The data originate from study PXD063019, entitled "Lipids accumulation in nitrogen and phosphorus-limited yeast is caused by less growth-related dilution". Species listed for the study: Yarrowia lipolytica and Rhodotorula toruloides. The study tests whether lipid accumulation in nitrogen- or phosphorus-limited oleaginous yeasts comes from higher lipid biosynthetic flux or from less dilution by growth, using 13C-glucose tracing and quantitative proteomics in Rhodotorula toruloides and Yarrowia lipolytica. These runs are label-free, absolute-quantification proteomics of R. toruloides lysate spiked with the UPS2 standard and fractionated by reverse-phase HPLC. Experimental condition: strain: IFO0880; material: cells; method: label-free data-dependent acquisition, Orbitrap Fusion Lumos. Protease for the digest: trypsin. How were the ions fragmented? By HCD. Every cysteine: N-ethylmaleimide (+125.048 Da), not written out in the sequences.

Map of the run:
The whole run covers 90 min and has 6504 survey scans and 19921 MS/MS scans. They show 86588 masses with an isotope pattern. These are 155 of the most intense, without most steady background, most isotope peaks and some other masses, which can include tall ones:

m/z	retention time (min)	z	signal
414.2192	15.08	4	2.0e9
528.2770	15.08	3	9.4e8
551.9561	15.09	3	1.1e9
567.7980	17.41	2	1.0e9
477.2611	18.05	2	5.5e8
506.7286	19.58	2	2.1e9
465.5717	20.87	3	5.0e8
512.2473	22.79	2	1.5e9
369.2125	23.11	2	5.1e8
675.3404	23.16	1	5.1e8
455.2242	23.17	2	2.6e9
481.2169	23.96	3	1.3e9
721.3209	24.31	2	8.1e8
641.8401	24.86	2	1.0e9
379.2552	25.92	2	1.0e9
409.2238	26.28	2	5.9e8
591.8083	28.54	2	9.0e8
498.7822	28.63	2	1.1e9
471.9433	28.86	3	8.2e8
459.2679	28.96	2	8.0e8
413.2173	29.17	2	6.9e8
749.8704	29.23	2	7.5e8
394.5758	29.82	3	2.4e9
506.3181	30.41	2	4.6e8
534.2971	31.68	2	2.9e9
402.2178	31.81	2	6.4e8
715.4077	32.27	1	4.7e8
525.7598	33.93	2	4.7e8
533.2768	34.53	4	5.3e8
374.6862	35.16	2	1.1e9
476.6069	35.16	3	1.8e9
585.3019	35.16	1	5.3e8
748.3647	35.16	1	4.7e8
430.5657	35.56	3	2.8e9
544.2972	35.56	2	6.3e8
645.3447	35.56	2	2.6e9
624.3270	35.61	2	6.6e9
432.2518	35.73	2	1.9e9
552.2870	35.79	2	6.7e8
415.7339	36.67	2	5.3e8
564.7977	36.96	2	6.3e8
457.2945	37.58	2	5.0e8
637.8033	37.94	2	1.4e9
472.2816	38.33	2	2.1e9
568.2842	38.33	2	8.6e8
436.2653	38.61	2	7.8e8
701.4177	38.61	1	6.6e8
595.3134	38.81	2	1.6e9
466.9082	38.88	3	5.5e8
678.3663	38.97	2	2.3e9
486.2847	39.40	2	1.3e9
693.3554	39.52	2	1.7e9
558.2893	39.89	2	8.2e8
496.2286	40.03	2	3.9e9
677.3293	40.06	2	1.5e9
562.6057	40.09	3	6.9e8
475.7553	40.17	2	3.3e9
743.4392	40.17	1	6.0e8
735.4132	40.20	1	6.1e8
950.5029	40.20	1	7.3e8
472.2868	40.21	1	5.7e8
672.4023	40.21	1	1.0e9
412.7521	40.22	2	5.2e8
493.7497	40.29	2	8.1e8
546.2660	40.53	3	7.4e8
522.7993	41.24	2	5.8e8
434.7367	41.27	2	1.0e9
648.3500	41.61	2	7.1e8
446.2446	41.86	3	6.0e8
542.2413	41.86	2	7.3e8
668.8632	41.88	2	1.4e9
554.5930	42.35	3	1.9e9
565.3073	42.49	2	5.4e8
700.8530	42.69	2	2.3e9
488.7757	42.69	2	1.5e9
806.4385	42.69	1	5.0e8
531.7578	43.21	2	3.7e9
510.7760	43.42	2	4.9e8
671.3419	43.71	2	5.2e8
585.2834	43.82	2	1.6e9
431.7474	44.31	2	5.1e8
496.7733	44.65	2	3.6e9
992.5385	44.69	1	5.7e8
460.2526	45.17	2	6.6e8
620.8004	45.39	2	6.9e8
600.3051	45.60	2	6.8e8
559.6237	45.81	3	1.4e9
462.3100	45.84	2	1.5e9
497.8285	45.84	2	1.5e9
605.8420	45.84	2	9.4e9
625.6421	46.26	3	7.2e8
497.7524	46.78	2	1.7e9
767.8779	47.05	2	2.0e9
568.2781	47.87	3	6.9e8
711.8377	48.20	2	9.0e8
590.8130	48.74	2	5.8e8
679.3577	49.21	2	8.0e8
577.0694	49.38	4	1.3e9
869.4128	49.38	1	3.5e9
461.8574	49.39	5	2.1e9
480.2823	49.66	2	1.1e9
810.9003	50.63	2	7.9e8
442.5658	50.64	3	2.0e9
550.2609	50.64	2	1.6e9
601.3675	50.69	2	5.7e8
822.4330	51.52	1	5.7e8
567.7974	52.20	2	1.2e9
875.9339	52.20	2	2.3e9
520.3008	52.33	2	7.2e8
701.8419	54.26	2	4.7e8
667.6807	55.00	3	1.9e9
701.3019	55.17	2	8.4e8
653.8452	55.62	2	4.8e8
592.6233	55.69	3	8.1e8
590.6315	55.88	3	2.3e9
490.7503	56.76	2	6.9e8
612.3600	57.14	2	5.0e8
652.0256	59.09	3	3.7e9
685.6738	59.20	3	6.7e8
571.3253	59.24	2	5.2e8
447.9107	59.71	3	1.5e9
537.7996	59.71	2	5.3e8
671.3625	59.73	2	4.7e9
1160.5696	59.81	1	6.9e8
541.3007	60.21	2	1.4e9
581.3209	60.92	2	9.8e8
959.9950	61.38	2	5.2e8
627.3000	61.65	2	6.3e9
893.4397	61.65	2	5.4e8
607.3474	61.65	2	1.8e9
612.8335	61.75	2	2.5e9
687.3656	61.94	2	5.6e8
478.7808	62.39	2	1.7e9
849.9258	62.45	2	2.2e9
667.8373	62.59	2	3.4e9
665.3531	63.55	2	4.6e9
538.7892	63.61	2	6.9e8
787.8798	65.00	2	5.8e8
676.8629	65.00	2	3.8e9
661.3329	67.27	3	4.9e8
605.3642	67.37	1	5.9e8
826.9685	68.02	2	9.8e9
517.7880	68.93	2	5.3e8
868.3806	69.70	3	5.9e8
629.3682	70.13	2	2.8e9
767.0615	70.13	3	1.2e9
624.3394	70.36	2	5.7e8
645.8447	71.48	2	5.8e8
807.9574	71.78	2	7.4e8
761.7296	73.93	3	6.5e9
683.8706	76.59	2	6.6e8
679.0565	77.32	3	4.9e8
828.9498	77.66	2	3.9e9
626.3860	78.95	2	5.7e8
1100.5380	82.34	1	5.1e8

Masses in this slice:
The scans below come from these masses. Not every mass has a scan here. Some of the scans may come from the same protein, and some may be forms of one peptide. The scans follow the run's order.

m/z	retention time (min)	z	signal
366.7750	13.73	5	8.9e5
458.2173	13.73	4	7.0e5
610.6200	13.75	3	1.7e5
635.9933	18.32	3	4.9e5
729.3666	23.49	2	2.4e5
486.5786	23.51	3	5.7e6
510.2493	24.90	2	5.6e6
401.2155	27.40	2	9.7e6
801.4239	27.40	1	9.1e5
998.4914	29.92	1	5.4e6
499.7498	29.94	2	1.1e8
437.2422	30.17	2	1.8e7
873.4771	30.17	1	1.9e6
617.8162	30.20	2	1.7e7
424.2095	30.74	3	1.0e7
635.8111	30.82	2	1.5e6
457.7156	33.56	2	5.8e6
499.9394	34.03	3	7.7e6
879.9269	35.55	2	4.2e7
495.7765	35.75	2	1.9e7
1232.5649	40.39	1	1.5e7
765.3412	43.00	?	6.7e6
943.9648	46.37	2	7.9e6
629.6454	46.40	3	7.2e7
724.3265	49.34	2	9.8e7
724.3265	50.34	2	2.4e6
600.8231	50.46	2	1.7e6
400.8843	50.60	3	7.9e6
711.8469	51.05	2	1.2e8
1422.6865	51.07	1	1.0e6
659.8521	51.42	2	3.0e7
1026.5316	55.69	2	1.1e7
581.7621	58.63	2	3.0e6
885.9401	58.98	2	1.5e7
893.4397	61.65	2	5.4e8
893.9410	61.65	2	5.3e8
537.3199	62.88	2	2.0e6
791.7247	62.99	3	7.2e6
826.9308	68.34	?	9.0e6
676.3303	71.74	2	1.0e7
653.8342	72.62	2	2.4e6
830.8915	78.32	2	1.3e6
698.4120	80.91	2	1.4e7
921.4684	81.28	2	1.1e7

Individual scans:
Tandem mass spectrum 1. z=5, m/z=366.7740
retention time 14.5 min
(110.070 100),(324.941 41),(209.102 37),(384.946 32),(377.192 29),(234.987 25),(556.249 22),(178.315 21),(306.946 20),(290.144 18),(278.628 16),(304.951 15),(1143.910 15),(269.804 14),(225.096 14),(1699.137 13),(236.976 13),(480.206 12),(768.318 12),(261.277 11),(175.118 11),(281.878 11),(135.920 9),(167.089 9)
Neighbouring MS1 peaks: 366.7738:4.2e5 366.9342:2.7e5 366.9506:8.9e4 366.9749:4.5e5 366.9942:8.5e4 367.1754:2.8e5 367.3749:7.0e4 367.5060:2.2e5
Proposed peptide: HAPAHPSHLNPDHEDR
How sure: 90%
Could also be: n/a
Source protein: Uncharacterized protein (AAT19DRAFT_9481, A0A2T0A2B3)
Peak assignments:
mz,ion
110.07,imm(H)
209.10,b2
377.19,b4
556.25,y4
290.14,y2
278.63,y4^2
225.10,int(SH)
768.32,y6
175.12,y1

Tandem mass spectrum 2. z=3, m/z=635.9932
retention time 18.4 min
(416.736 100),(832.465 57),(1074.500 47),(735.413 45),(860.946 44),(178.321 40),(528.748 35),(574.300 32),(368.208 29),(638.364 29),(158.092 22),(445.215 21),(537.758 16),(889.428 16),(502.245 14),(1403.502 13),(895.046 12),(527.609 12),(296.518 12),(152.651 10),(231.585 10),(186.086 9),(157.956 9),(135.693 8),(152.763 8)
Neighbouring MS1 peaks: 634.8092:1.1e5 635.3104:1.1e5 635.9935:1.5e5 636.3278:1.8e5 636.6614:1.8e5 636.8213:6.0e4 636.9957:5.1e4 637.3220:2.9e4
Proposed peptide: NAPPRHENSAPPPAPPTR
How sure: 90%
Could also be: n/a
Source protein: tRNA-splicing endonuclease subunit Sen54 N-terminal domain-containing protein (FGENESH: predicted gene_10.212, A0A0K3CIM4)
Peak assignments:
mz,ion
416.74,y8^2
832.47,y8
1074.50,b10
735.41,y7
860.95,y16^2
528.75,b10-18^2
574.30,y16^3
368.21,y7^2
638.36,y6
158.09,a2
537.76,b10^2
502.25,b9^2
186.09,b2

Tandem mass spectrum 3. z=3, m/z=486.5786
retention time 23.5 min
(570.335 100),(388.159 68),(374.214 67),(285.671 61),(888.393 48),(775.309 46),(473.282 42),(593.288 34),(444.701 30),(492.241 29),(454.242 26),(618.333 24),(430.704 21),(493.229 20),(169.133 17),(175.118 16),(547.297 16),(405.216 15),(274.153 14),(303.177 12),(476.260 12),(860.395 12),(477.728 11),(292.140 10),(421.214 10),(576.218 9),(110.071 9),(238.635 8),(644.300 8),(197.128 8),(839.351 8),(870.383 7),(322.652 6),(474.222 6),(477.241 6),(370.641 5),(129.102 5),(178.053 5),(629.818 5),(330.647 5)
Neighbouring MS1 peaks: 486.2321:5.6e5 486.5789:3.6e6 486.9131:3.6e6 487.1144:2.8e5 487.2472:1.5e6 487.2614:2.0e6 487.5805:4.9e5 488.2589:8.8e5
Proposed peptide: AQHHGEDLPVAAGR
How sure: 99%
Could also be: n/a
Source protein: Uncharacterized protein (AAT19DRAFT_9481, A0A2T0A2B3)
Peak assignments:
mz,ion
570.34,y6
388.16,b7^2
374.21,y4
285.67,y6^2
888.39,b8
775.31,b7
473.28,y5
444.70,b8^2
493.23,b9^2
169.13,int(PV-28)
175.12,y1
303.18,y3
860.40,a8
110.07,imm(H)
197.13,int(PV)
870.38,b8-18
474.22,b4
629.82,y12^2
330.65,b6^2

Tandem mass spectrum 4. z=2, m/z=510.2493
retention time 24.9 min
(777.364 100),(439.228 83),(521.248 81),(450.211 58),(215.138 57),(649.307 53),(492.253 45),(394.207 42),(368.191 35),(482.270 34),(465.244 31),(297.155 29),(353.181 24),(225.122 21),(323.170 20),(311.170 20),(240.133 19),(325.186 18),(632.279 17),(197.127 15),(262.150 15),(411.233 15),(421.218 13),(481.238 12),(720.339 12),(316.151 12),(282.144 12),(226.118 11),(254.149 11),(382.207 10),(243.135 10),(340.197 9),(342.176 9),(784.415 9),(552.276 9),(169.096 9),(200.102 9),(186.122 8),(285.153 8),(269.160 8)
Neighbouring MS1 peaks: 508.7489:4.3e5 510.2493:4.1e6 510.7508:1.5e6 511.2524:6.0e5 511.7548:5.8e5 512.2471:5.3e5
Proposed peptide: ELGAQAGMSR
How sure: 99%
Could also be: n/a
Source protein: Nucleolar protein 2 (FGENESH: predicted gene_17.93, A0A0K3CP38)
Peak assignments:
mz,ion
777.36,y8
521.25,y5
450.21,y4
215.14,a2
649.31,y6
353.18,b4-18
225.12,b2-18
632.28,y6-17
262.15,y2
481.24,b5-18
720.34,y7
316.15,y6-18^2
282.14,b3-18
243.14,b2
552.28,b6-18
200.10,int(AQ)

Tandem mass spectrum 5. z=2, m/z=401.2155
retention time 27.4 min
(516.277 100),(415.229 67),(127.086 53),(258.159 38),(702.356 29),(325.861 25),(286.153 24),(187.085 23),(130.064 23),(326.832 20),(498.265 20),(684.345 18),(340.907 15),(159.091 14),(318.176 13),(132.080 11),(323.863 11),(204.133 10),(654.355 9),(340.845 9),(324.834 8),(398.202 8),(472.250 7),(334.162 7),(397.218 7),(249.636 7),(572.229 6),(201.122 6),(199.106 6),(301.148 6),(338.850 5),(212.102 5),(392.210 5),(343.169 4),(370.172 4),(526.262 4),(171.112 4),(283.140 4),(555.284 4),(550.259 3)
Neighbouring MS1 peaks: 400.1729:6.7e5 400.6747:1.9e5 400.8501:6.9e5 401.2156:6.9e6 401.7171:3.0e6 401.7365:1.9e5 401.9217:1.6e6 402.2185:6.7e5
Proposed peptide: VWTPNGK
How sure: 99%
Could also be: n/a
Source protein: Pre-mRNA-processing factor 19 (FGENESH: predicted gene_1.769, A0A0K3C7T7)
Peak assignments:
mz,ion
516.28,y5
415.23,y4
258.16,a2
702.36,y6
286.15,b2
498.27,y5-18
684.35,y6-18
159.09,imm(W)
318.18,y3
204.13,y2
398.20,y4-17
397.22,y4-18
249.64,y5-18^2
199.11,int(TP)
301.15,y3-17
212.10,int(PN)
392.21,precursor-18^2
343.17,y6-17^2
370.17,int(TPNG)
171.11,int(TP-28)

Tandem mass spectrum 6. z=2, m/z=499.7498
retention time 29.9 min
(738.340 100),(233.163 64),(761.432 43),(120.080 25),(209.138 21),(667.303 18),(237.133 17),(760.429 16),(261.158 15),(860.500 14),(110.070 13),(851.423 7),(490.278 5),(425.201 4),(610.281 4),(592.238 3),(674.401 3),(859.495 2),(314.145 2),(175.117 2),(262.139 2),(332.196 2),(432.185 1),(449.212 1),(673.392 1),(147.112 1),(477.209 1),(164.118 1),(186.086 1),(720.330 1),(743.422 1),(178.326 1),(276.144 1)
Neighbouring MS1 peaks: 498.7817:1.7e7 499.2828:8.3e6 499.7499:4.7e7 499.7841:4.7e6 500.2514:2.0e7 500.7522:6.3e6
Proposed peptide: FIAGGQYDK
How sure: 99%
Could also be: n/a
Source protein: U4/U6 snRNP-specific spliceosomal protein (AAT19DRAFT_11524, A0A2S9ZX13)
Peak assignments:
mz,ion
738.34,y7
233.16,a2
120.08,imm(F)
667.30,y6
261.16,b2
851.42,y8
425.20,y3
610.28,y5
314.15,int(AGGQ)
262.14,y2
332.20,b3
147.11,y1
186.09,int(GQ)
720.33,b7-17

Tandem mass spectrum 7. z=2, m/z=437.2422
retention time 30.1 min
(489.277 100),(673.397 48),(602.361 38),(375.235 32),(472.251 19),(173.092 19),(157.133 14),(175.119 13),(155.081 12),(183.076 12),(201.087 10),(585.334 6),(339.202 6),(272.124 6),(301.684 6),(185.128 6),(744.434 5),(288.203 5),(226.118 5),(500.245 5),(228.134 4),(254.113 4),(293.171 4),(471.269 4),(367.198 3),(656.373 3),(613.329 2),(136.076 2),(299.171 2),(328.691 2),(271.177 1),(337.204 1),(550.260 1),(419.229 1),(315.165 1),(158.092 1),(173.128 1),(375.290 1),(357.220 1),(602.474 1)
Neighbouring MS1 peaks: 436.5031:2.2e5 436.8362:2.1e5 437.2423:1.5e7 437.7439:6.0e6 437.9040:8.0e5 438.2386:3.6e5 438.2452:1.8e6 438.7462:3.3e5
Proposed peptide: EAALNSIR
How sure: 99%
Could also be: n/a
Source protein: RNA helicase (FGENESH: predicted gene_1.663, A0A0K3C877)
Peak assignments:
mz,ion
489.28,y4
673.40,y6
602.36,y5
375.24,y3
472.25,y4-17
173.09,a2
157.13,int(AL-28)
175.12,y1
183.08,b2-18
201.09,b2
585.33,y5-17
272.12,b3
301.68,y5^2
185.13,int(AL)
744.43,y7
288.20,y2
228.13,int(LN)
254.11,b3-18
293.17,y5-17^2
471.27,y4-18
367.20,b4-18
656.37,y6-17
299.17,int(ALN)
328.69,y6-17^2
271.18,y2-17
337.20,y6^2
315.17,int(LNS)
158.09,y1-17
357.22,y3-18

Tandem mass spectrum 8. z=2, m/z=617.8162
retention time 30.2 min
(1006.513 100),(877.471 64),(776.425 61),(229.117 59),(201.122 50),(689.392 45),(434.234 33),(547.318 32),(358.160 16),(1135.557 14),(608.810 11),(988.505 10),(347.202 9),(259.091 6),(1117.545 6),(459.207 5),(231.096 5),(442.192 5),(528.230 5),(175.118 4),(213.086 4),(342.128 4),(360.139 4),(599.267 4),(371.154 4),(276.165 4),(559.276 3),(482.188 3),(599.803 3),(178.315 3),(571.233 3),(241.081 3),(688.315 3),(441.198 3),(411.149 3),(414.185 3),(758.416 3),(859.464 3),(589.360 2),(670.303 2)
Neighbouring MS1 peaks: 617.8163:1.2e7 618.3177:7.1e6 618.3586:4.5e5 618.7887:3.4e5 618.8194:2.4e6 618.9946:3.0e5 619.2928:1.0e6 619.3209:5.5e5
Proposed peptide: VEETSAALSATR
How sure: 99%
Could also be: n/a
Source protein: Pre-mRNA-processing factor 19 (FGENESH: predicted gene_1.769, A0A0K3C7T7)
Peak assignments:
mz,ion
1006.51,y10
877.47,y9
776.43,y8
229.12,b2
201.12,a2
689.39,y7
434.23,y4
547.32,y5
358.16,b3
1135.56,y11
608.81,precursor-18^2
988.51,y10-18
347.20,y3
259.09,int(EE)
1117.55,y11-18
459.21,b4
231.10,int(ET)
528.23,b5-18
175.12,y1
213.09,int(ET-18)
342.13,int(EET-18)
360.14,int(EET)
599.27,b6-18
276.17,y2
559.28,y11-18^2
241.08,int(EE-18)
688.32,b7
441.20,b4-18
758.42,y8-18
859.46,y9-18
670.30,b7-18

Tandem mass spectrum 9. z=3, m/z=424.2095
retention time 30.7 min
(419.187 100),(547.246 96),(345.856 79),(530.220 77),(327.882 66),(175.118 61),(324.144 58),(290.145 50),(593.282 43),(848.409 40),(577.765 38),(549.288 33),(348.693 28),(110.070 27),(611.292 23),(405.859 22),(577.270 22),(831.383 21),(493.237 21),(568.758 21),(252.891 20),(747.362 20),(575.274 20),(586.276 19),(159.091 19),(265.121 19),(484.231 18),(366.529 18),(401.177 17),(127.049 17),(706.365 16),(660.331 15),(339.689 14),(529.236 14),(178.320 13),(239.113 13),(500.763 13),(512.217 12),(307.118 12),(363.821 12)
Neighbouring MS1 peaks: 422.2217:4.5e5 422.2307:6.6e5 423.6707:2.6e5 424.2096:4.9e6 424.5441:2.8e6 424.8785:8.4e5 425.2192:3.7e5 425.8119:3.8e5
Proposed peptide: VWHTSLQEDR
How sure: 99%
Could also be: n/a
Source protein: BY PROTMAP: gi|647403126|emb|CDR49284.1| RHTO0S25e00430g1_1 [Rhodosporidium toruloides] (FGENESH: predicted gene_9.413, A0A0K3CPU4)
Peak assignments:
mz,ion
419.19,y3
547.25,y4
530.22,y4-17
175.12,y1
324.14,int(WH)
290.15,y2
593.28,b5-18
848.41,y7
577.77,y9-17^2
110.07,imm(H)
611.29,b5
577.27,y9-18^2
831.38,y7-17
493.24,y8^2
747.36,y6
586.28,y9^2
159.09,imm(W)
265.12,y4-18^2
484.23,y8-18^2
401.18,y3-18
706.37,b6-18
660.33,y5
529.24,y4-18
239.11,int(HT)

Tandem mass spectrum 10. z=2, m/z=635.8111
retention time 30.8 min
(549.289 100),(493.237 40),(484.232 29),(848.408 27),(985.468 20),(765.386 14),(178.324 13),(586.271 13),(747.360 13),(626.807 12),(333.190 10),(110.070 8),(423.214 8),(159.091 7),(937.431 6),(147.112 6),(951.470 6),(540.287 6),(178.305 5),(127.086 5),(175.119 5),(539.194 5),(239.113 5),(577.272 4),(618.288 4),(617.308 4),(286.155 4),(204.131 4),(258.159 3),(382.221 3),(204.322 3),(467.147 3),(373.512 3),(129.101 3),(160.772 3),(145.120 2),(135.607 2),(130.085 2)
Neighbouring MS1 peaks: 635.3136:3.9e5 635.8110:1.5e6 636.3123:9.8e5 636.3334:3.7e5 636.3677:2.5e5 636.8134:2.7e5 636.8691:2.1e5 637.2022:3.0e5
Same neutral mass as scan 9, at another charge and at about the same time. Recurring here: scan 9's y1, y6, y7, y8^2 and y9^2.
Proposed peptide: VWHTSLQEDR
How sure: 99%
Could also be: n/a
Source protein: BY PROTMAP: gi|647403126|emb|CDR49284.1| RHTO0S25e00430g1_1 [Rhodosporidium toruloides] (FGENESH: predicted gene_9.413, A0A0K3CPU4)
Peak assignments:
mz,ion
493.24,y8^2
484.23,y8-18^2
848.41,y7
985.47,y8
586.27,y9^2
747.36,y6
626.81,precursor-18^2
110.07,imm(H)
423.21,b3
159.09,imm(W)
175.12,y1
239.11,int(HT)
577.27,y9-18^2
286.16,b2
258.16,a2

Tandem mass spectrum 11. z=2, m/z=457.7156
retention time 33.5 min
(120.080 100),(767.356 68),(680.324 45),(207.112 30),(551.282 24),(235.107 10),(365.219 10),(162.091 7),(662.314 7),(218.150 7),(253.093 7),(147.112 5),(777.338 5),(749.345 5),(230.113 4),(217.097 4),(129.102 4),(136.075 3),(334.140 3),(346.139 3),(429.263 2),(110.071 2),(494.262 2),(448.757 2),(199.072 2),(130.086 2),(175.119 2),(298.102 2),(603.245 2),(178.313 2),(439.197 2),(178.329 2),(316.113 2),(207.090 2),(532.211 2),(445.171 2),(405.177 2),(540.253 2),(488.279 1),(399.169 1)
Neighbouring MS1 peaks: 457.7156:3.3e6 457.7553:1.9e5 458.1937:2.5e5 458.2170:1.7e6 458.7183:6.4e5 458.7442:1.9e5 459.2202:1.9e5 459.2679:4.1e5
Proposed peptide: FSEGEFAK
How sure: 99%
Could also be: n/a
Source protein: tRNA-splicing endonuclease subunit Sen54 N-terminal domain-containing protein (FGENESH: predicted gene_10.212, A0A0K3CIM4)
Peak assignments:
mz,ion
120.08,imm(F)
767.36,y7
680.32,y6
207.11,a2
551.28,y5
235.11,b2
365.22,y3
662.31,y6-18
218.15,y2
147.11,y1
749.35,y7-18
217.10,b2-18
129.10,y1-18
334.14,int(GEF)
346.14,b3-18
494.26,y4
130.09,y1-17
298.10,int(EGE-18)
316.11,int(EGE)
405.18,int(GEFA)

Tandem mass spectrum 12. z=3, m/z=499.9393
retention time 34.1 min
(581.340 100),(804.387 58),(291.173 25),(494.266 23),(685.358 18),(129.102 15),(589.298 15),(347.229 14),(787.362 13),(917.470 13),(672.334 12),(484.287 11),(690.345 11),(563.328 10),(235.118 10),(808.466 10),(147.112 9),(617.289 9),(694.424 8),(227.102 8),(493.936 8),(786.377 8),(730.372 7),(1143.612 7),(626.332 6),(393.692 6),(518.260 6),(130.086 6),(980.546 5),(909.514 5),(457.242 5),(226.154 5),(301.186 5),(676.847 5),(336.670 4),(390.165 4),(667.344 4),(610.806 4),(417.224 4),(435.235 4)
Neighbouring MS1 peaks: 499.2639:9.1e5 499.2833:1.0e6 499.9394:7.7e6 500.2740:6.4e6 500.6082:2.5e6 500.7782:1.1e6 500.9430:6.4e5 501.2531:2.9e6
Proposed peptide: KPEYATNLPHSLK
How sure: 99%
Could also be: n/a
Source protein: BY PROTMAP: gi|647403126|emb|CDR49284.1| RHTO0S25e00430g1_1 [Rhodosporidium toruloides] (FGENESH: predicted gene_9.413, A0A0K3CPU4)
Peak assignments:
mz,ion
581.34,y5
804.39,b7
291.17,y5^2
494.27,precursor-17^3
685.36,y12^2
129.10,y1-18
589.30,b5
347.23,y3
787.36,b7-17
917.47,b8
672.33,b6-18
484.29,y4
690.35,b6
563.33,y5-18
235.12,int(PH)
808.47,y7
147.11,y1
694.42,y6
227.10,int(PE)
493.94,precursor-18^3
786.38,b7-18
1143.61,y10
393.69,b7-18^2
518.26,b4
130.09,y1-17
980.55,y9
909.51,y8
457.24,y12^3
226.15,b2
676.85,y12-17^2
336.67,b6-18^2
390.17,int(PEY)
667.34,b12-18^2
610.81,b11-18^2
435.24,int(LPHS)

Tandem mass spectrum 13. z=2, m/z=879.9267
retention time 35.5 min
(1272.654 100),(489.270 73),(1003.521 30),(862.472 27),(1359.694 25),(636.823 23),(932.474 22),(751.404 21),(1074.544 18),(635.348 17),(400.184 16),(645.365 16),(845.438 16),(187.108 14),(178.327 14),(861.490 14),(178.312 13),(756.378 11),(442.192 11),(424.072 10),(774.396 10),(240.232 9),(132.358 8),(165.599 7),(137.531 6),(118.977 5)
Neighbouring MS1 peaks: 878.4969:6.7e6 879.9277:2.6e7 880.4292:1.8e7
Proposed peptide: DVGGASPTAASAEGVPSSAK
How sure: 90%
Could also be: n/a
Source protein: a variant or close relative of CCR4-Not complex 3'-5'-exoribonuclease subunit Ccr4 (Rt10032_c03g1422, A0A511KBR4)
Peak assignments:
mz,ion
1272.65,y14
489.27,y5
1003.52,y11
1359.69,y15
636.82,y14^2
932.47,y10
1074.54,y12
400.18,b5
645.37,y7
845.44,y9
187.11,a2
756.38,y8-18
774.40,y8

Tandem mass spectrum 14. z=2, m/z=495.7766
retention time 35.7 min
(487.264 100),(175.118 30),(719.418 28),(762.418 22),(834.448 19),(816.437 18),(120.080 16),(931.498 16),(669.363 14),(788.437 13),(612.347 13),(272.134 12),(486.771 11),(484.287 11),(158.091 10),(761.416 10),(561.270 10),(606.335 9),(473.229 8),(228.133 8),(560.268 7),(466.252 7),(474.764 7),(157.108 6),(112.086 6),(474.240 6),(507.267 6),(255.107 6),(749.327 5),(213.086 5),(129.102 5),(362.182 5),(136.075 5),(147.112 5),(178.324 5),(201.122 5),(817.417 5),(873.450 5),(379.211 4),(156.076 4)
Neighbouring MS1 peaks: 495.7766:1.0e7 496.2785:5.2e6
Proposed peptide: RDLVQGFR
How sure: 99%
Could also be: n/a
Source protein: BY PROTMAP: gi|647403126|emb|CDR49284.1| RHTO0S25e00430g1_1 [Rhodosporidium toruloides] (FGENESH: predicted gene_9.413, A0A0K3CPU4)
Peak assignments:
mz,ion
487.26,precursor-17^2
175.12,y1
719.42,y6
834.45,y7
816.44,b7
120.08,imm(F)
669.36,b6
788.44,a7
612.35,b5
272.13,b2
486.77,precursor-18^2
484.29,b4
158.09,y1-17
606.34,y5
228.13,int(VQ)
157.11,y1-18
112.09,imm(R-17)
507.27,y4
255.11,b2-17
362.18,y3-17
817.42,y7-17
379.21,y3

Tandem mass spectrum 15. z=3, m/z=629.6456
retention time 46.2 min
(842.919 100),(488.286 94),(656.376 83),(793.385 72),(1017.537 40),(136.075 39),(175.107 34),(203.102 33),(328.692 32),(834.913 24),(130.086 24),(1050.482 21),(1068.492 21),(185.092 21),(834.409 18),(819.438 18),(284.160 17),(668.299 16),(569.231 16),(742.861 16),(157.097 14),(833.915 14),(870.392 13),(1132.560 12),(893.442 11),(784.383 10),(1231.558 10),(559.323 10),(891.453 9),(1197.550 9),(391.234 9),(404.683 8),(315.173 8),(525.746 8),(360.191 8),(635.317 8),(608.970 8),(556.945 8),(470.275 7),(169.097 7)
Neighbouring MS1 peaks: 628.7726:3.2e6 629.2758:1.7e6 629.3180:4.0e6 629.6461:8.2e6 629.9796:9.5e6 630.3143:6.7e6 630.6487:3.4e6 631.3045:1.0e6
Proposed peptide: TTVTTNHDPTYPAPPFK
How sure: 99%
Could also be: n/a
Source protein: Replication factor C subunit 2 (RHTO0S_07e07888g, A0A061B0S6)
Peak assignments:
mz,ion
842.92,y15^2
488.29,y4
656.38,y6
793.39,y14^2
1017.54,y9
136.08,imm(Y)
175.11,a2
203.10,b2
328.69,y6^2
834.91,y15-17^2+i
130.09,y1-17
1050.48,b10-18
1068.49,b10
185.09,b2-18
834.41,y15-17^2
819.44,y7
284.16,b3-18
742.86,y13^2
833.92,y15-18^2
870.39,b8
1132.56,y10
893.44,y16^2
784.38,y14-18^2
1231.56,b11
559.32,y5
391.23,y3
525.75,b10-18^2
635.32,y11^2
470.28,y4-18
169.10,int(PA)

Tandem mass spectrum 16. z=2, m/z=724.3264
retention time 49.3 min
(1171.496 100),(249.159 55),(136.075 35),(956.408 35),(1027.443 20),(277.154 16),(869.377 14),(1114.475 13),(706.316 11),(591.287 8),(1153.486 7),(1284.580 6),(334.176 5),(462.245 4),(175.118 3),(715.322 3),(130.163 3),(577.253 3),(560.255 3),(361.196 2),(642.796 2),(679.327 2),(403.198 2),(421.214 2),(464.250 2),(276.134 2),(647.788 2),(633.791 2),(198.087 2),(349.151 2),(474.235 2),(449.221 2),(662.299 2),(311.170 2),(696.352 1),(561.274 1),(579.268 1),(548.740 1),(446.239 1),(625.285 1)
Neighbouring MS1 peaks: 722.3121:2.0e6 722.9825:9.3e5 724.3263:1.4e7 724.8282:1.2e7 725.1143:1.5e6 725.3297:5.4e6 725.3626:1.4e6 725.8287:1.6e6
Proposed peptide: YLGSASYDETWR
How sure: 99%
Could also be: n/a
Source protein: U4/U6 snRNP-specific spliceosomal protein (AAT19DRAFT_11524, A0A2S9ZX13)
Peak assignments:
mz,ion
1171.50,y10
249.16,a2
136.08,imm(Y)
956.41,y7
1027.44,y8
277.15,b2
869.38,y6
1114.48,y9
706.32,y5
591.29,y4
1153.49,y10-18
1284.58,y11
334.18,b3
462.25,y3
175.12,y1
715.32,precursor-18^2
577.25,y10-18^2
361.20,y2
642.80,y11^2
403.20,b4-18
633.79,y11-18^2
474.24,b5-18
548.74,y9-18^2

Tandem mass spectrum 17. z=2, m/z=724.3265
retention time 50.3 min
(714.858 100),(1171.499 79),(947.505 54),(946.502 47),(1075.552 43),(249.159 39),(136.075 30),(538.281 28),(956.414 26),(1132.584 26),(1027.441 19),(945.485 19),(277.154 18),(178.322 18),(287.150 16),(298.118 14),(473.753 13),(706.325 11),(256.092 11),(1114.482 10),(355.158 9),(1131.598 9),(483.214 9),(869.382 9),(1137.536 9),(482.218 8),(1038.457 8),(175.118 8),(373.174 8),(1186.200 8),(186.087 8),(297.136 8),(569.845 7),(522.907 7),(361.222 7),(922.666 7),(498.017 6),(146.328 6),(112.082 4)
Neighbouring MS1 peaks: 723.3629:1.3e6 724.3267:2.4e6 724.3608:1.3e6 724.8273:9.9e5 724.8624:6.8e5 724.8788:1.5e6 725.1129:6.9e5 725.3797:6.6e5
Same precursor as scan 16. Shared peaks include that scan's b2, y1, y5, y6, y7, y8, y9 and y10.
Proposed peptide: YLGSASYDETWR
How sure: 99%
Could also be: n/a
Source protein: U4/U6 snRNP-specific spliceosomal protein (AAT19DRAFT_11524, A0A2S9ZX13)
Peak assignments:
mz,ion
1171.50,y10
249.16,a2
136.08,imm(Y)
956.41,y7
1027.44,y8
277.15,b2
706.33,y5
1114.48,y9
869.38,y6
175.12,y1

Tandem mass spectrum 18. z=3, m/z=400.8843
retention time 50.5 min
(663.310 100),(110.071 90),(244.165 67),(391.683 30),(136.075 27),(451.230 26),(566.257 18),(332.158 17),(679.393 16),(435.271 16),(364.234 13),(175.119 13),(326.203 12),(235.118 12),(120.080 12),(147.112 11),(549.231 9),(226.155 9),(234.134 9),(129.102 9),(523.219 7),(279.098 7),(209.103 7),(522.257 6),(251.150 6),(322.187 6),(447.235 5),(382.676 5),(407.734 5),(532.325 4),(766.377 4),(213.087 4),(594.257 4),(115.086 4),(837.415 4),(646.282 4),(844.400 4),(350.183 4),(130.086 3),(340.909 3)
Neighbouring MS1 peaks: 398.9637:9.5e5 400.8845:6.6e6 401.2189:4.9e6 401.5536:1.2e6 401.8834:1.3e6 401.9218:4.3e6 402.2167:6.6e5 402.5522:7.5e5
Proposed peptide: LLHAPFYDPK
How sure: 99%
Could also be: n/a
Source protein: Myosin regulatory light chain 9 (Rt10032_c26g6791, A0A511KTA4)
Peak assignments:
mz,ion
110.07,imm(H)
244.17,y2
136.08,imm(Y)
679.39,b6
435.27,b4
364.23,b3
120.08,imm(F)
147.11,y1
226.16,y2-18
129.10,y1-18
523.22,int(PFYD)
279.10,int(YD)
209.10,int(HA)
522.26,y4
251.15,int(LH)
322.19,int(LHA)
532.33,b5
766.38,y6
213.09,int(DP)
837.42,y7
130.09,y1-17

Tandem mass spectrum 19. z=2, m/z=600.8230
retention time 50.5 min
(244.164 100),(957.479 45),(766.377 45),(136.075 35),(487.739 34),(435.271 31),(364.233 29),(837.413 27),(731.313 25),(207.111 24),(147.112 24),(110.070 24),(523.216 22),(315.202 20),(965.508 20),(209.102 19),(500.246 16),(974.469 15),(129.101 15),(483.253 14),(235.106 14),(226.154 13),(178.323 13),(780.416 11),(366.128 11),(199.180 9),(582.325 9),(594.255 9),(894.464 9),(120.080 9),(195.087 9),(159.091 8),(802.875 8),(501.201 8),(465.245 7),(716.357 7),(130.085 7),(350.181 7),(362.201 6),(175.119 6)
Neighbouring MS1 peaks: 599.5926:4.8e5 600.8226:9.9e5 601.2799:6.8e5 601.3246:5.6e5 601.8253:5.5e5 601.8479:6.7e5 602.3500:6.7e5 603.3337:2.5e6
The same neutral mass as scan 18, in a different charge state and at about the same time. Recurring here: that scan's b3, b4, y1, y2, y6 and y7.
Proposed peptide: LLHAPFYDPK
How sure: 99%
Could also be: n/a
Source protein: Myosin regulatory light chain 9 (Rt10032_c26g6791, A0A511KTA4)
Peak assignments:
mz,ion
244.16,y2
957.48,b8
766.38,y6
136.08,imm(Y)
487.74,y8^2
435.27,b4
364.23,b3
837.41,y7
147.11,y1
110.07,imm(H)
523.22,int(PFYD)
209.10,int(HA)
974.47,y8
129.10,y1-18
226.15,y2-18
199.18,a2
120.08,imm(F)
130.09,y1-17

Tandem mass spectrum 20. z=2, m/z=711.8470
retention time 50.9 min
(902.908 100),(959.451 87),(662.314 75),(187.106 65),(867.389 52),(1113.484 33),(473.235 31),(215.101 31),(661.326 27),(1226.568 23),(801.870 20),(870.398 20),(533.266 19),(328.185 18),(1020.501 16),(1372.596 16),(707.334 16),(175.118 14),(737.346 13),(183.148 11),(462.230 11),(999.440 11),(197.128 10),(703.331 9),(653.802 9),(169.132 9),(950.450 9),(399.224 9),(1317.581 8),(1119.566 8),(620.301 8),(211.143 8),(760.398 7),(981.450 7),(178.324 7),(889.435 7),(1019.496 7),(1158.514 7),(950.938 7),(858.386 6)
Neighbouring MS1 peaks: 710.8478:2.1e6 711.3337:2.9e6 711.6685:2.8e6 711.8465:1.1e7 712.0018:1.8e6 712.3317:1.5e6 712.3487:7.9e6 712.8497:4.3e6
Proposed peptide: VPLNEYSFPNDK
How sure: 99%
Could also be: n/a
Source protein: ATP-dependent RNA helicase (RHTO0S_02e02652g, A0A061AME2)
Peak assignments:
mz,ion
662.31,y11^2
1113.48,y9
473.24,y4
1226.57,y10
870.40,y7
707.33,y6
999.44,y8
197.13,b2
703.33,precursor-17^2
653.80,y11-17^2
169.13,a2
620.30,y5

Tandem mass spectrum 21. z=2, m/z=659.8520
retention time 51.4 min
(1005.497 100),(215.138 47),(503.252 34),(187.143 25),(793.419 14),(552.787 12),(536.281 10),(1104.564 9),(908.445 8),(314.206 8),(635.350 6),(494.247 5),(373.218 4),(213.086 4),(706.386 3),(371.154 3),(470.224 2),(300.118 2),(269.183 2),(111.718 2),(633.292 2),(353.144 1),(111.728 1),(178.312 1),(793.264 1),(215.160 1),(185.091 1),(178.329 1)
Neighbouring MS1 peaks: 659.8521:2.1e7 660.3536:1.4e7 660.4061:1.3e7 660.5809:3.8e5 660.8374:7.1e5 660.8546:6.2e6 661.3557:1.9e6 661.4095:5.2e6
Proposed peptide: TLVPDSAVYPTR
How sure: 99%
Could also be: n/a
Source protein: BY PROTMAP: gi|472587848|gb|EMS25344.1| D-amino-acid oxidase [Rhodosporidium toruloides NP11] gi|647401650|emb|CDR48034.1| RHTO0S15e05270g1_1 [Rhodosporidium toruloides] (FGENESH: predicted gene_7.322, A0A0K3CLI5)
Peak assignments:
mz,ion
1005.50,y9
215.14,b2
503.25,y9^2
187.14,a2
793.42,y7
552.79,y10^2
536.28,y4
1104.56,y10
908.45,y8
314.21,b3
635.35,y5
494.25,y9-18^2
373.22,y3
213.09,int(PD)
706.39,y6
371.15,int(PDSA)
470.22,int(PDSAV)
300.12,int(PDS)
185.09,int(PD-28)

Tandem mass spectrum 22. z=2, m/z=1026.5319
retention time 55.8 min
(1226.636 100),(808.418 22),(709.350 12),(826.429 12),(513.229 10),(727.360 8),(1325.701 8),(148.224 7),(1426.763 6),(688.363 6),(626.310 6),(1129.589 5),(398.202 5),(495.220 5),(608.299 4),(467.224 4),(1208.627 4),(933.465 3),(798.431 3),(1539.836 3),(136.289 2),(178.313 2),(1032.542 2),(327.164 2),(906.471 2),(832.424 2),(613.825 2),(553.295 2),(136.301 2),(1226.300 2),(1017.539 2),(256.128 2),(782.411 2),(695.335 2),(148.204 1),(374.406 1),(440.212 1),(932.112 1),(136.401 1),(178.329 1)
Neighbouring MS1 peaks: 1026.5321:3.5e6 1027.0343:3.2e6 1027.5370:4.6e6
Proposed peptide: PGTAADLTVPPVTGSPAQASSK
How sure: 99%
Could also be: n/a
Source protein: CDP-diacylglycerol--serine O-phosphatidyltransferase (RHTO0S_03e12222g, A0A061ATI0)
Peak assignments:
mz,ion
1226.64,y13
808.42,b9-18
709.35,b8-18
826.43,b9
513.23,b6
727.36,b8
1325.70,y14
1426.76,y15
688.36,y7
626.31,b7
1129.59,y12
398.20,b5
495.22,b6-18
608.30,b7-18
1208.63,y13-18
933.47,y10
798.43,a9
1539.84,y16
1032.54,y11
327.16,b4
832.42,y9
613.83,y13^2
1017.54,precursor-18^2
256.13,b3

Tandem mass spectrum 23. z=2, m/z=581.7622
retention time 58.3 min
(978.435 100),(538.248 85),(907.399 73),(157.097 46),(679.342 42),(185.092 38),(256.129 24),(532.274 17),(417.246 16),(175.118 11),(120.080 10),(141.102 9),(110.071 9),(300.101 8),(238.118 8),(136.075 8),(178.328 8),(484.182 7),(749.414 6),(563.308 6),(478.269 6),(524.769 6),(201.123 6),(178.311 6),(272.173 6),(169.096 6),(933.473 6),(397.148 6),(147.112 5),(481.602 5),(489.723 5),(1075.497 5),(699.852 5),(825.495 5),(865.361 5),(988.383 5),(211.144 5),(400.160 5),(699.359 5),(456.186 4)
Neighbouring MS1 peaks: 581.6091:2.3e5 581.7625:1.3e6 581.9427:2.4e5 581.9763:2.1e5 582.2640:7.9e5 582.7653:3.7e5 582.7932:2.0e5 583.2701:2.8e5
Proposed peptide: SPACFDLER
How sure: 99%
Could also be: n/a
Source protein: Proteophosphoglycan ppg4 (FGENESH: predicted gene_7.318, A0A0K3CHH3)
Peak assignments:
mz,ion
978.44,y7
538.25,y8^2
907.40,y6
157.10,a2
679.34,y5
185.09,b2
256.13,b3
532.27,y4
417.25,y3
175.12,y1
120.08,imm(F)
141.10,int(PA-28)
300.10,int(AC)
238.12,b3-18
484.18,b4
169.10,int(PA)
489.72,y7^2
1075.50,y8

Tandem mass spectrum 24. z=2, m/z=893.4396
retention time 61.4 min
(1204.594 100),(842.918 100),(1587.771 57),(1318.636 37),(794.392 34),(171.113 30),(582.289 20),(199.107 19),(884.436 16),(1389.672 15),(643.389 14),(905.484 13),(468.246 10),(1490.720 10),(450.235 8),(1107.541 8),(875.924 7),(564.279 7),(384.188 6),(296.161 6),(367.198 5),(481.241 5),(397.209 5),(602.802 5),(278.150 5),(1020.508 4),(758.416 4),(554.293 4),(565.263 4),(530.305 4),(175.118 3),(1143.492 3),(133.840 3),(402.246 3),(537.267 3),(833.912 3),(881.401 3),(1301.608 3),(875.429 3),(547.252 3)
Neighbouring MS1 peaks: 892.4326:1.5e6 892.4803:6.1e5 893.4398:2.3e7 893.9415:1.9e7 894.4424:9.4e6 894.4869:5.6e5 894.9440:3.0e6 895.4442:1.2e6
Proposed peptide: TPPTANPSDFDLQNIR
How sure: 99%
Could also be: n/a
Source protein: Cytosine deaminase (FGENESH: predicted gene_6.73, A0A0K3CFL8)
Peak assignments:
mz,ion
1204.59,y10
842.92,y15^2
1587.77,y14
1318.64,y11
794.39,y14^2
171.11,a2
582.29,b6
199.11,b2
884.44,precursor-18^2
1389.67,y12
643.39,y5
905.48,y7
468.25,b5
1490.72,y13
450.24,b5-18
1107.54,y9
564.28,b6-18
384.19,int(PTAN)
296.16,b3
367.20,int(PPTA)
481.24,int(PPTAN)
397.21,b4
602.80,y10^2
278.15,b3-18
1020.51,y8
758.42,y6
554.29,a6
565.26,b6-17
530.31,y4
175.12,y1
1143.49,b11
402.25,y3
833.91,y15-18^2
881.40,b9
1301.61,y11-17

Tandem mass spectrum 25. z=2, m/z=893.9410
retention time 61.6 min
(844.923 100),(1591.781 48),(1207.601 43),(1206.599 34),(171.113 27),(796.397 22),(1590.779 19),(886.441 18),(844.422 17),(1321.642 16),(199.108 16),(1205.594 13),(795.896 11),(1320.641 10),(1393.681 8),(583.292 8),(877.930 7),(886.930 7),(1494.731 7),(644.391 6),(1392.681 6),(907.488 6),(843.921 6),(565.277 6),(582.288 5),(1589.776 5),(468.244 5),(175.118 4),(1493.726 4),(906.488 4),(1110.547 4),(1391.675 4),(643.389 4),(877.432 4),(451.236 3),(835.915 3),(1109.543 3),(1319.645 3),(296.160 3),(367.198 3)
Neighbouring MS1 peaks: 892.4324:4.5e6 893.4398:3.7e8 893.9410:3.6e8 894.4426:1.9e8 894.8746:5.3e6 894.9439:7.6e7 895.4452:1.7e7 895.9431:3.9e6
Proposed peptide: TPPTANPSDFDLQNIR isolated at M+1
How sure: 75%
Could also be: something unlisted (25%)
Source protein: Cytosine deaminase (FGENESH: predicted gene_6.73, A0A0K3CFL8), if the peptide is right
Peak assignments:
mz,ion
171.11,a2
199.11,b2
583.29,b6+i
644.39,y5+i
582.29,b6
468.24,b5
175.12,y1
643.39,y5
296.16,b3

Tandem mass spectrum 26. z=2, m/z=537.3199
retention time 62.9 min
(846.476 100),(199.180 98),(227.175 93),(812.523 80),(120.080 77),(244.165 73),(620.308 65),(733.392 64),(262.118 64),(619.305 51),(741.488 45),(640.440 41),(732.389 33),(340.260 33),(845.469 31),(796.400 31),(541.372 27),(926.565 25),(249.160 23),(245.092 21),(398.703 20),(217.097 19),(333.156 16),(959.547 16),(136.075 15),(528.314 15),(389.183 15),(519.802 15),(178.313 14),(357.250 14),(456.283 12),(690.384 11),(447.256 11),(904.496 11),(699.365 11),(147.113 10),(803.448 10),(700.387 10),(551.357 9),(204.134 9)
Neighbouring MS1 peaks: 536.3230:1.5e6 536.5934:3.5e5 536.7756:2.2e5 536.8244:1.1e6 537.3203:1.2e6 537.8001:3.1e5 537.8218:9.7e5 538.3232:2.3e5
Proposed peptide: FNATVALIPK
How sure: 99%
Could also be: n/a
Source protein: CDP-diacylglycerol--serine O-phosphatidyltransferase (RHTO0S_03e12222g, A0A061ATI0)
Peak assignments:
mz,ion
812.52,y8
120.08,imm(F)
244.17,y2
262.12,b2
741.49,y7
640.44,y6
541.37,y5
926.57,y9
245.09,b2-17
333.16,b3
528.31,precursor-18^2
357.25,y3
147.11,y1

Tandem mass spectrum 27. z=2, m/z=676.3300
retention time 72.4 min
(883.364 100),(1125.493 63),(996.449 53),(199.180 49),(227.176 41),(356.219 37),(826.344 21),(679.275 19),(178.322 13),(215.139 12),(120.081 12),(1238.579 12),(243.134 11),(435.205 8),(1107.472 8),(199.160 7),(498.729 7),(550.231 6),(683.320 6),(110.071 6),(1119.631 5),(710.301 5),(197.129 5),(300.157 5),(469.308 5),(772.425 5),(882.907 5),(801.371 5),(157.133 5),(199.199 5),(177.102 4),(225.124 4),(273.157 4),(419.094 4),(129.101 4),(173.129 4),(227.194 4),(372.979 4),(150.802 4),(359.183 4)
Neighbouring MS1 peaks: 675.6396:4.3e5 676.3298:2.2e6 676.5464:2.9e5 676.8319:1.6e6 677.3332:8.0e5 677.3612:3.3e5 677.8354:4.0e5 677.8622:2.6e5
Proposed peptide: ILEIGFEDEMR
How sure: 99%
Could also be: n/a
Source protein: ATP-dependent RNA helicase (RHTO0S_02e02652g, A0A061AME2)
Peak assignments:
mz,ion
883.36,y7
1125.49,y9
996.45,y8
199.18,a2
227.18,b2
356.22,b3
826.34,y6
679.28,y5
215.14,int(LE-28)
120.08,imm(F)
1238.58,y10
243.13,int(LE)
435.21,y3
498.73,y8^2
550.23,y4
300.16,int(EIG)
469.31,b4
225.12,int(LE-18)

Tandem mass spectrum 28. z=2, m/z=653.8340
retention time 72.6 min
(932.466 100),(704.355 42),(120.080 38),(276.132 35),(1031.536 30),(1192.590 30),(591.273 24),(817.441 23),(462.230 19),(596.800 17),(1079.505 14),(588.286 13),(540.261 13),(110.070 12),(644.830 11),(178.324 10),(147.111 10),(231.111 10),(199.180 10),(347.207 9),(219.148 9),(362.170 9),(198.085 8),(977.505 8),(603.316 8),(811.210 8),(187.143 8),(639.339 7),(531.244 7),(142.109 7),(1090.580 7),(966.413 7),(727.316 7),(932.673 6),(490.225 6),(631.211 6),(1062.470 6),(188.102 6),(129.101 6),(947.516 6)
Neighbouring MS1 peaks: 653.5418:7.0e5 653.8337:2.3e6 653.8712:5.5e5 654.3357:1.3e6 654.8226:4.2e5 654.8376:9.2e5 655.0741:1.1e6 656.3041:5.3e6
Proposed peptide: GAFVDILEGTER
How sure: 90%
Could also be: GAFVDLLEGTER (5%)
I/L variants: identical fragment masses.
Source protein: Beta-lactamase/transpeptidase-like protein (AAT19DRAFT_13295, A0A2T0AE53)
Peak assignments, taking the likeliest candidate:
mz,ion
932.47,y8
704.36,y6
120.08,imm(F)
276.13,b3
1031.54,y9
591.27,y5
817.44,y7
462.23,y4
644.83,precursor-18^2
362.17,int(FVD)
603.32,b6
490.23,b5

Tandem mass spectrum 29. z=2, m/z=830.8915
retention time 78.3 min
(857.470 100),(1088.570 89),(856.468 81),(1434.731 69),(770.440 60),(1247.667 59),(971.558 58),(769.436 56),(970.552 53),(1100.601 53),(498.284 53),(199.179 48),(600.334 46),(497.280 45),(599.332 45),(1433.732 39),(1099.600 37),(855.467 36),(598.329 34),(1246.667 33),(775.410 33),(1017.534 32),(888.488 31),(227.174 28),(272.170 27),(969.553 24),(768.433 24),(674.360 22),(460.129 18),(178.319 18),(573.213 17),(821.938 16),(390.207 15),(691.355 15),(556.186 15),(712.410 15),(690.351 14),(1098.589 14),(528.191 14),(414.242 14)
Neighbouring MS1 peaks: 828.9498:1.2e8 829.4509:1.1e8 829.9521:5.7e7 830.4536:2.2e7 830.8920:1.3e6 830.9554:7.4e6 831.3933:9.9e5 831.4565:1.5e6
Proposed peptide: N(deam)DDNIAELTGVQWGK
How sure: 60%
Could also be: NDDN(deam)IAELTGVQWGK (35%)
The site of the modification is ambiguous.
Source protein: Pre-mRNA-processing factor 19 (FGENESH: predicted gene_1.769, A0A0K3C7T7)
Peak assignments, taking the likeliest candidate:
mz,ion
1088.57,y10
775.41,y7
1017.53,y9
888.49,y8
674.36,y6
460.13,b4
573.21,b5
556.19,b5-17

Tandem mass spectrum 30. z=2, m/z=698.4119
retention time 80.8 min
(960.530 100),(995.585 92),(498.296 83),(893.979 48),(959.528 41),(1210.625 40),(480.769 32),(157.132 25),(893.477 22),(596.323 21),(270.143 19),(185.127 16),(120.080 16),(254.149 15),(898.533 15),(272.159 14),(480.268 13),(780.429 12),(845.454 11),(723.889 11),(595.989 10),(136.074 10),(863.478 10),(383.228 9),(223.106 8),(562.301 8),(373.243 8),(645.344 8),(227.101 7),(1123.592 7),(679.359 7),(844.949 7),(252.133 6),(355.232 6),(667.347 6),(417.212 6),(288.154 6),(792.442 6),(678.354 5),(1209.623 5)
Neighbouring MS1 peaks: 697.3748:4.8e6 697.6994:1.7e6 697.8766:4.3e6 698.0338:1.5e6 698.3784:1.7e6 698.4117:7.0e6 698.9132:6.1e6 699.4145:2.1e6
Proposed peptide: LSSLPPELGLLTR
How sure: 90%
Could also be: n/a
Source protein: CCR4-Not complex 3'-5'-exoribonuclease subunit Ccr4 (Rt10032_c03g1422, A0A511KBR4)
Peak assignments:
mz,ion
995.59,y9
498.30,b5
270.14,b3-18
898.53,y8
383.23,b4-18
288.15,b3

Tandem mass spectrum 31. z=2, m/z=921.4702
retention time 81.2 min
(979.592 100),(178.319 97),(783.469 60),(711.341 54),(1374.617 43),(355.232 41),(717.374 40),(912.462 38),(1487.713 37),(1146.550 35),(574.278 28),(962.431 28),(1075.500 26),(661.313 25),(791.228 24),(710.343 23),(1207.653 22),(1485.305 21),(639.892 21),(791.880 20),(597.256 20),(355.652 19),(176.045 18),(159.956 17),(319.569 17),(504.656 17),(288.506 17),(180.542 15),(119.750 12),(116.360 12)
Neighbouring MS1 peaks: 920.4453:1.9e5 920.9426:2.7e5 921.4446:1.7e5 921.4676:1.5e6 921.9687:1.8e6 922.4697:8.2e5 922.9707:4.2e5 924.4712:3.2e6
Proposed peptide: QLLLCAIDSVSPNSEK
How sure: 90%
Could also be: n/a
Source protein: Nucleolar protein 2 (FGENESH: predicted gene_17.93, A0A0K3CP38)
Peak assignments:
mz,ion
1374.62,y12
355.23,b3
912.46,precursor-18^2
1487.71,y13
1146.55,y11
574.28,y5
962.43,y9
1075.50,y10
661.31,y6
791.88,y14-18^2

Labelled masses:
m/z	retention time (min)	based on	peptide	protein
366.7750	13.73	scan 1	HAPAHPSHLNPDHEDR	Uncharacterized protein (A0A2T0A2B3)
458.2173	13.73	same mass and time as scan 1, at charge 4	HAPAHPSHLNPDHEDR	Uncharacterized protein (A0A2T0A2B3)
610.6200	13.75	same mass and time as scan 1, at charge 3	HAPAHPSHLNPDHEDR	Uncharacterized protein (A0A2T0A2B3)
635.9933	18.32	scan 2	NAPPRHENSAPPPAPPTR	tRNA-splicing endonuclease subunit Sen54 N-terminal domain-containing protein (A0A0K3CIM4)
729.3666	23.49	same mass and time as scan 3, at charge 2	AQHHGEDLPVAAGR	Uncharacterized protein (A0A2T0A2B3)
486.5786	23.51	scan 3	AQHHGEDLPVAAGR	Uncharacterized protein (A0A2T0A2B3)
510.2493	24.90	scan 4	ELGAQAGMSR	Nucleolar protein 2 (A0A0K3CP38)
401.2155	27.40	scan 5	VWTPNGK	Pre-mRNA-processing factor 19 (A0A0K3C7T7)
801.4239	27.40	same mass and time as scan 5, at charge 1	VWTPNGK	Pre-mRNA-processing factor 19 (A0A0K3C7T7)
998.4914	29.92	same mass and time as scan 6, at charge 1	FIAGGQYDK	U4/U6 snRNP-specific spliceosomal protein (A0A2S9ZX13)
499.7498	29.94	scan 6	FIAGGQYDK	U4/U6 snRNP-specific spliceosomal protein (A0A2S9ZX13)
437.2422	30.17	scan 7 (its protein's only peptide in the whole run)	EAALNSIR	RNA helicase (A0A0K3C877) (rests on one peptide)
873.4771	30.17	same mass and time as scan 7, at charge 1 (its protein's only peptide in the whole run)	EAALNSIR	RNA helicase (A0A0K3C877) (rests on one peptide)
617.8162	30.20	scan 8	VEETSAALSATR	Pre-mRNA-processing factor 19 (A0A0K3C7T7)
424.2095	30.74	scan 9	VWHTSLQEDR	BY PROTMAP: gi|647403126|emb|CDR49284.1| RHTO0S25e00430g1_1 [Rhodosporidium toruloides] (A0A0K3CPU4)
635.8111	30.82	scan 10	VWHTSLQEDR	BY PROTMAP: gi|647403126|emb|CDR49284.1| RHTO0S25e00430g1_1 [Rhodosporidium toruloides] (A0A0K3CPU4)
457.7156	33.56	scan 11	FSEGEFAK	tRNA-splicing endonuclease subunit Sen54 N-terminal domain-containing protein (A0A0K3CIM4)
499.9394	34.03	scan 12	KPEYATNLPHSLK	BY PROTMAP: gi|647403126|emb|CDR49284.1| RHTO0S25e00430g1_1 [Rhodosporidium toruloides] (A0A0K3CPU4)
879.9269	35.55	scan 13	DVGGASPTAASAEGVPSSAK	a variant or close relative of CCR4-Not complex 3'-5'-exoribonuclease subunit Ccr4 (A0A511KBR4)
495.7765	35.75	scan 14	RDLVQGFR	BY PROTMAP: gi|647403126|emb|CDR49284.1| RHTO0S25e00430g1_1 [Rhodosporidium toruloides] (A0A0K3CPU4)
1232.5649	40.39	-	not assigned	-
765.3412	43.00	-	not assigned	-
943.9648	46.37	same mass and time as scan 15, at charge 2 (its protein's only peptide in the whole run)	TTVTTNHDPTYPAPPFK	Replication factor C subunit 2 (A0A061B0S6) (rests on one peptide)
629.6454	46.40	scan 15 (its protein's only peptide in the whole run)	TTVTTNHDPTYPAPPFK	Replication factor C subunit 2 (A0A061B0S6) (rests on one peptide)
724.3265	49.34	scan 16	YLGSASYDETWR	U4/U6 snRNP-specific spliceosomal protein (A0A2S9ZX13)
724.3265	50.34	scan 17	YLGSASYDETWR	U4/U6 snRNP-specific spliceosomal protein (A0A2S9ZX13)
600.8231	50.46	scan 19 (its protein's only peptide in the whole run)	LLHAPFYDPK	Myosin regulatory light chain 9 (A0A511KTA4) (rests on one peptide)
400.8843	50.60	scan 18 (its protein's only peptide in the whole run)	LLHAPFYDPK	Myosin regulatory light chain 9 (A0A511KTA4) (rests on one peptide)
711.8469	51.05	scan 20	VPLNEYSFPNDK	ATP-dependent RNA helicase (A0A061AME2)
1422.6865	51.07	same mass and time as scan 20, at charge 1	VPLNEYSFPNDK	ATP-dependent RNA helicase (A0A061AME2)
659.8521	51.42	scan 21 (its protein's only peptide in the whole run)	TLVPDSAVYPTR	BY PROTMAP: gi|472587848|gb|EMS25344.1| D-amino-acid oxidase [Rhodosporidium toruloides NP11] gi|647401650|emb|CDR48034.1| RHTO0S15e05270g1_1 [Rhodosporidium toruloides] (A0A0K3CLI5) (rests on one peptide)
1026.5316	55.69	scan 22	PGTAADLTVPPVTGSPAQASSK	CDP-diacylglycerol--serine O-phosphatidyltransferase (A0A061ATI0)
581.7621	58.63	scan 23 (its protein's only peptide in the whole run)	SPACFDLER	Proteophosphoglycan ppg4 (A0A0K3CHH3) (rests on one peptide)
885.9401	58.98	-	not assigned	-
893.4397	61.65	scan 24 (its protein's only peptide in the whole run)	TPPTANPSDFDLQNIR	Cytosine deaminase (A0A0K3CFL8) (rests on one peptide)
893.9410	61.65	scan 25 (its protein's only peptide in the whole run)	TPPTANPSDFDLQNIR isolated at M+1 (uncertain)	Cytosine deaminase (A0A0K3CFL8), if the peptide is right (rests on one peptide)
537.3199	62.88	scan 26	FNATVALIPK	CDP-diacylglycerol--serine O-phosphatidyltransferase (A0A061ATI0)
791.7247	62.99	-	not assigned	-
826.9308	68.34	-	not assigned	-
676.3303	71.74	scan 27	ILEIGFEDEMR	ATP-dependent RNA helicase (A0A061AME2)
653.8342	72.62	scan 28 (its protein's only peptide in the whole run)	GAFVDILEGTER	Beta-lactamase/transpeptidase-like protein (A0A2T0AE53) (rests on one peptide)
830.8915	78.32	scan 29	N(deam)DDNIAELTGVQWGK (site uncertain)	Pre-mRNA-processing factor 19 (A0A0K3C7T7)
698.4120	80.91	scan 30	LSSLPPELGLLTR	CCR4-Not complex 3'-5'-exoribonuclease subunit Ccr4 (A0A511KBR4)
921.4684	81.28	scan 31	QLLLCAIDSVSPNSEK	Nucleolar protein 2 (A0A0K3CP38)

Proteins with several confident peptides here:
- Scans 1 and 3: 2 peptides of Uncharacterized protein (AAT19DRAFT_9481, A0A2T0A2B3). These scans cover residues 62-77 and 148-161 of its 216 residues.
- Scans 2 and 11: 2 peptides of tRNA-splicing endonuclease subunit Sen54 N-terminal domain-containing protein (FGENESH: predicted gene_10.212, A0A0K3CIM4). These scans cover residues 422-439 and 500-507 of its 517 residues.
- Scans 4 and 31: 2 peptides of Nucleolar protein 2 (FGENESH: predicted gene_17.93, A0A0K3CP38). These scans cover residues 333-342 and 574-589 of its 749 residues.
- Scans 5, 8 and 29: 3 peptides of Pre-mRNA-processing factor 19 (FGENESH: predicted gene_1.769, A0A0K3C7T7). These scans cover residues 176-187, 293-299 and 493-507 of its 1389 residues.
- Scans 6, 16 and 17: 2 peptides of U4/U6 snRNP-specific spliceosomal protein (AAT19DRAFT_11524, A0A2S9ZX13). These scans cover residues 285-296 and 511-519 of its 532 residues.
- Scans 9, 10, 12 and 14: 3 peptides of BY PROTMAP: gi|647403126|emb|CDR49284.1| RHTO0S25e00430g1_1 [Rhodosporidium toruloides] (FGENESH: predicted gene_9.413, A0A0K3CPU4). These scans cover residues 299-308, 331-343 and 387-394 of its 407 residues.
- Scans 13 and 30: 2 peptides of CCR4-Not complex 3'-5'-exoribonuclease subunit Ccr4 (Rt10032_c03g1422, A0A511KBR4) or of its close relatives.
- Scans 20 and 27: 2 peptides of ATP-dependent RNA helicase (RHTO0S_02e02652g, A0A061AME2). These scans cover residues 288-298 and 496-507 of its 656 residues.
- Scans 22 and 26: 2 peptides of CDP-diacylglycerol--serine O-phosphatidyltransferase (RHTO0S_03e12222g, A0A061ATI0). These scans cover residues 2-23 and 207-216 of its 299 residues.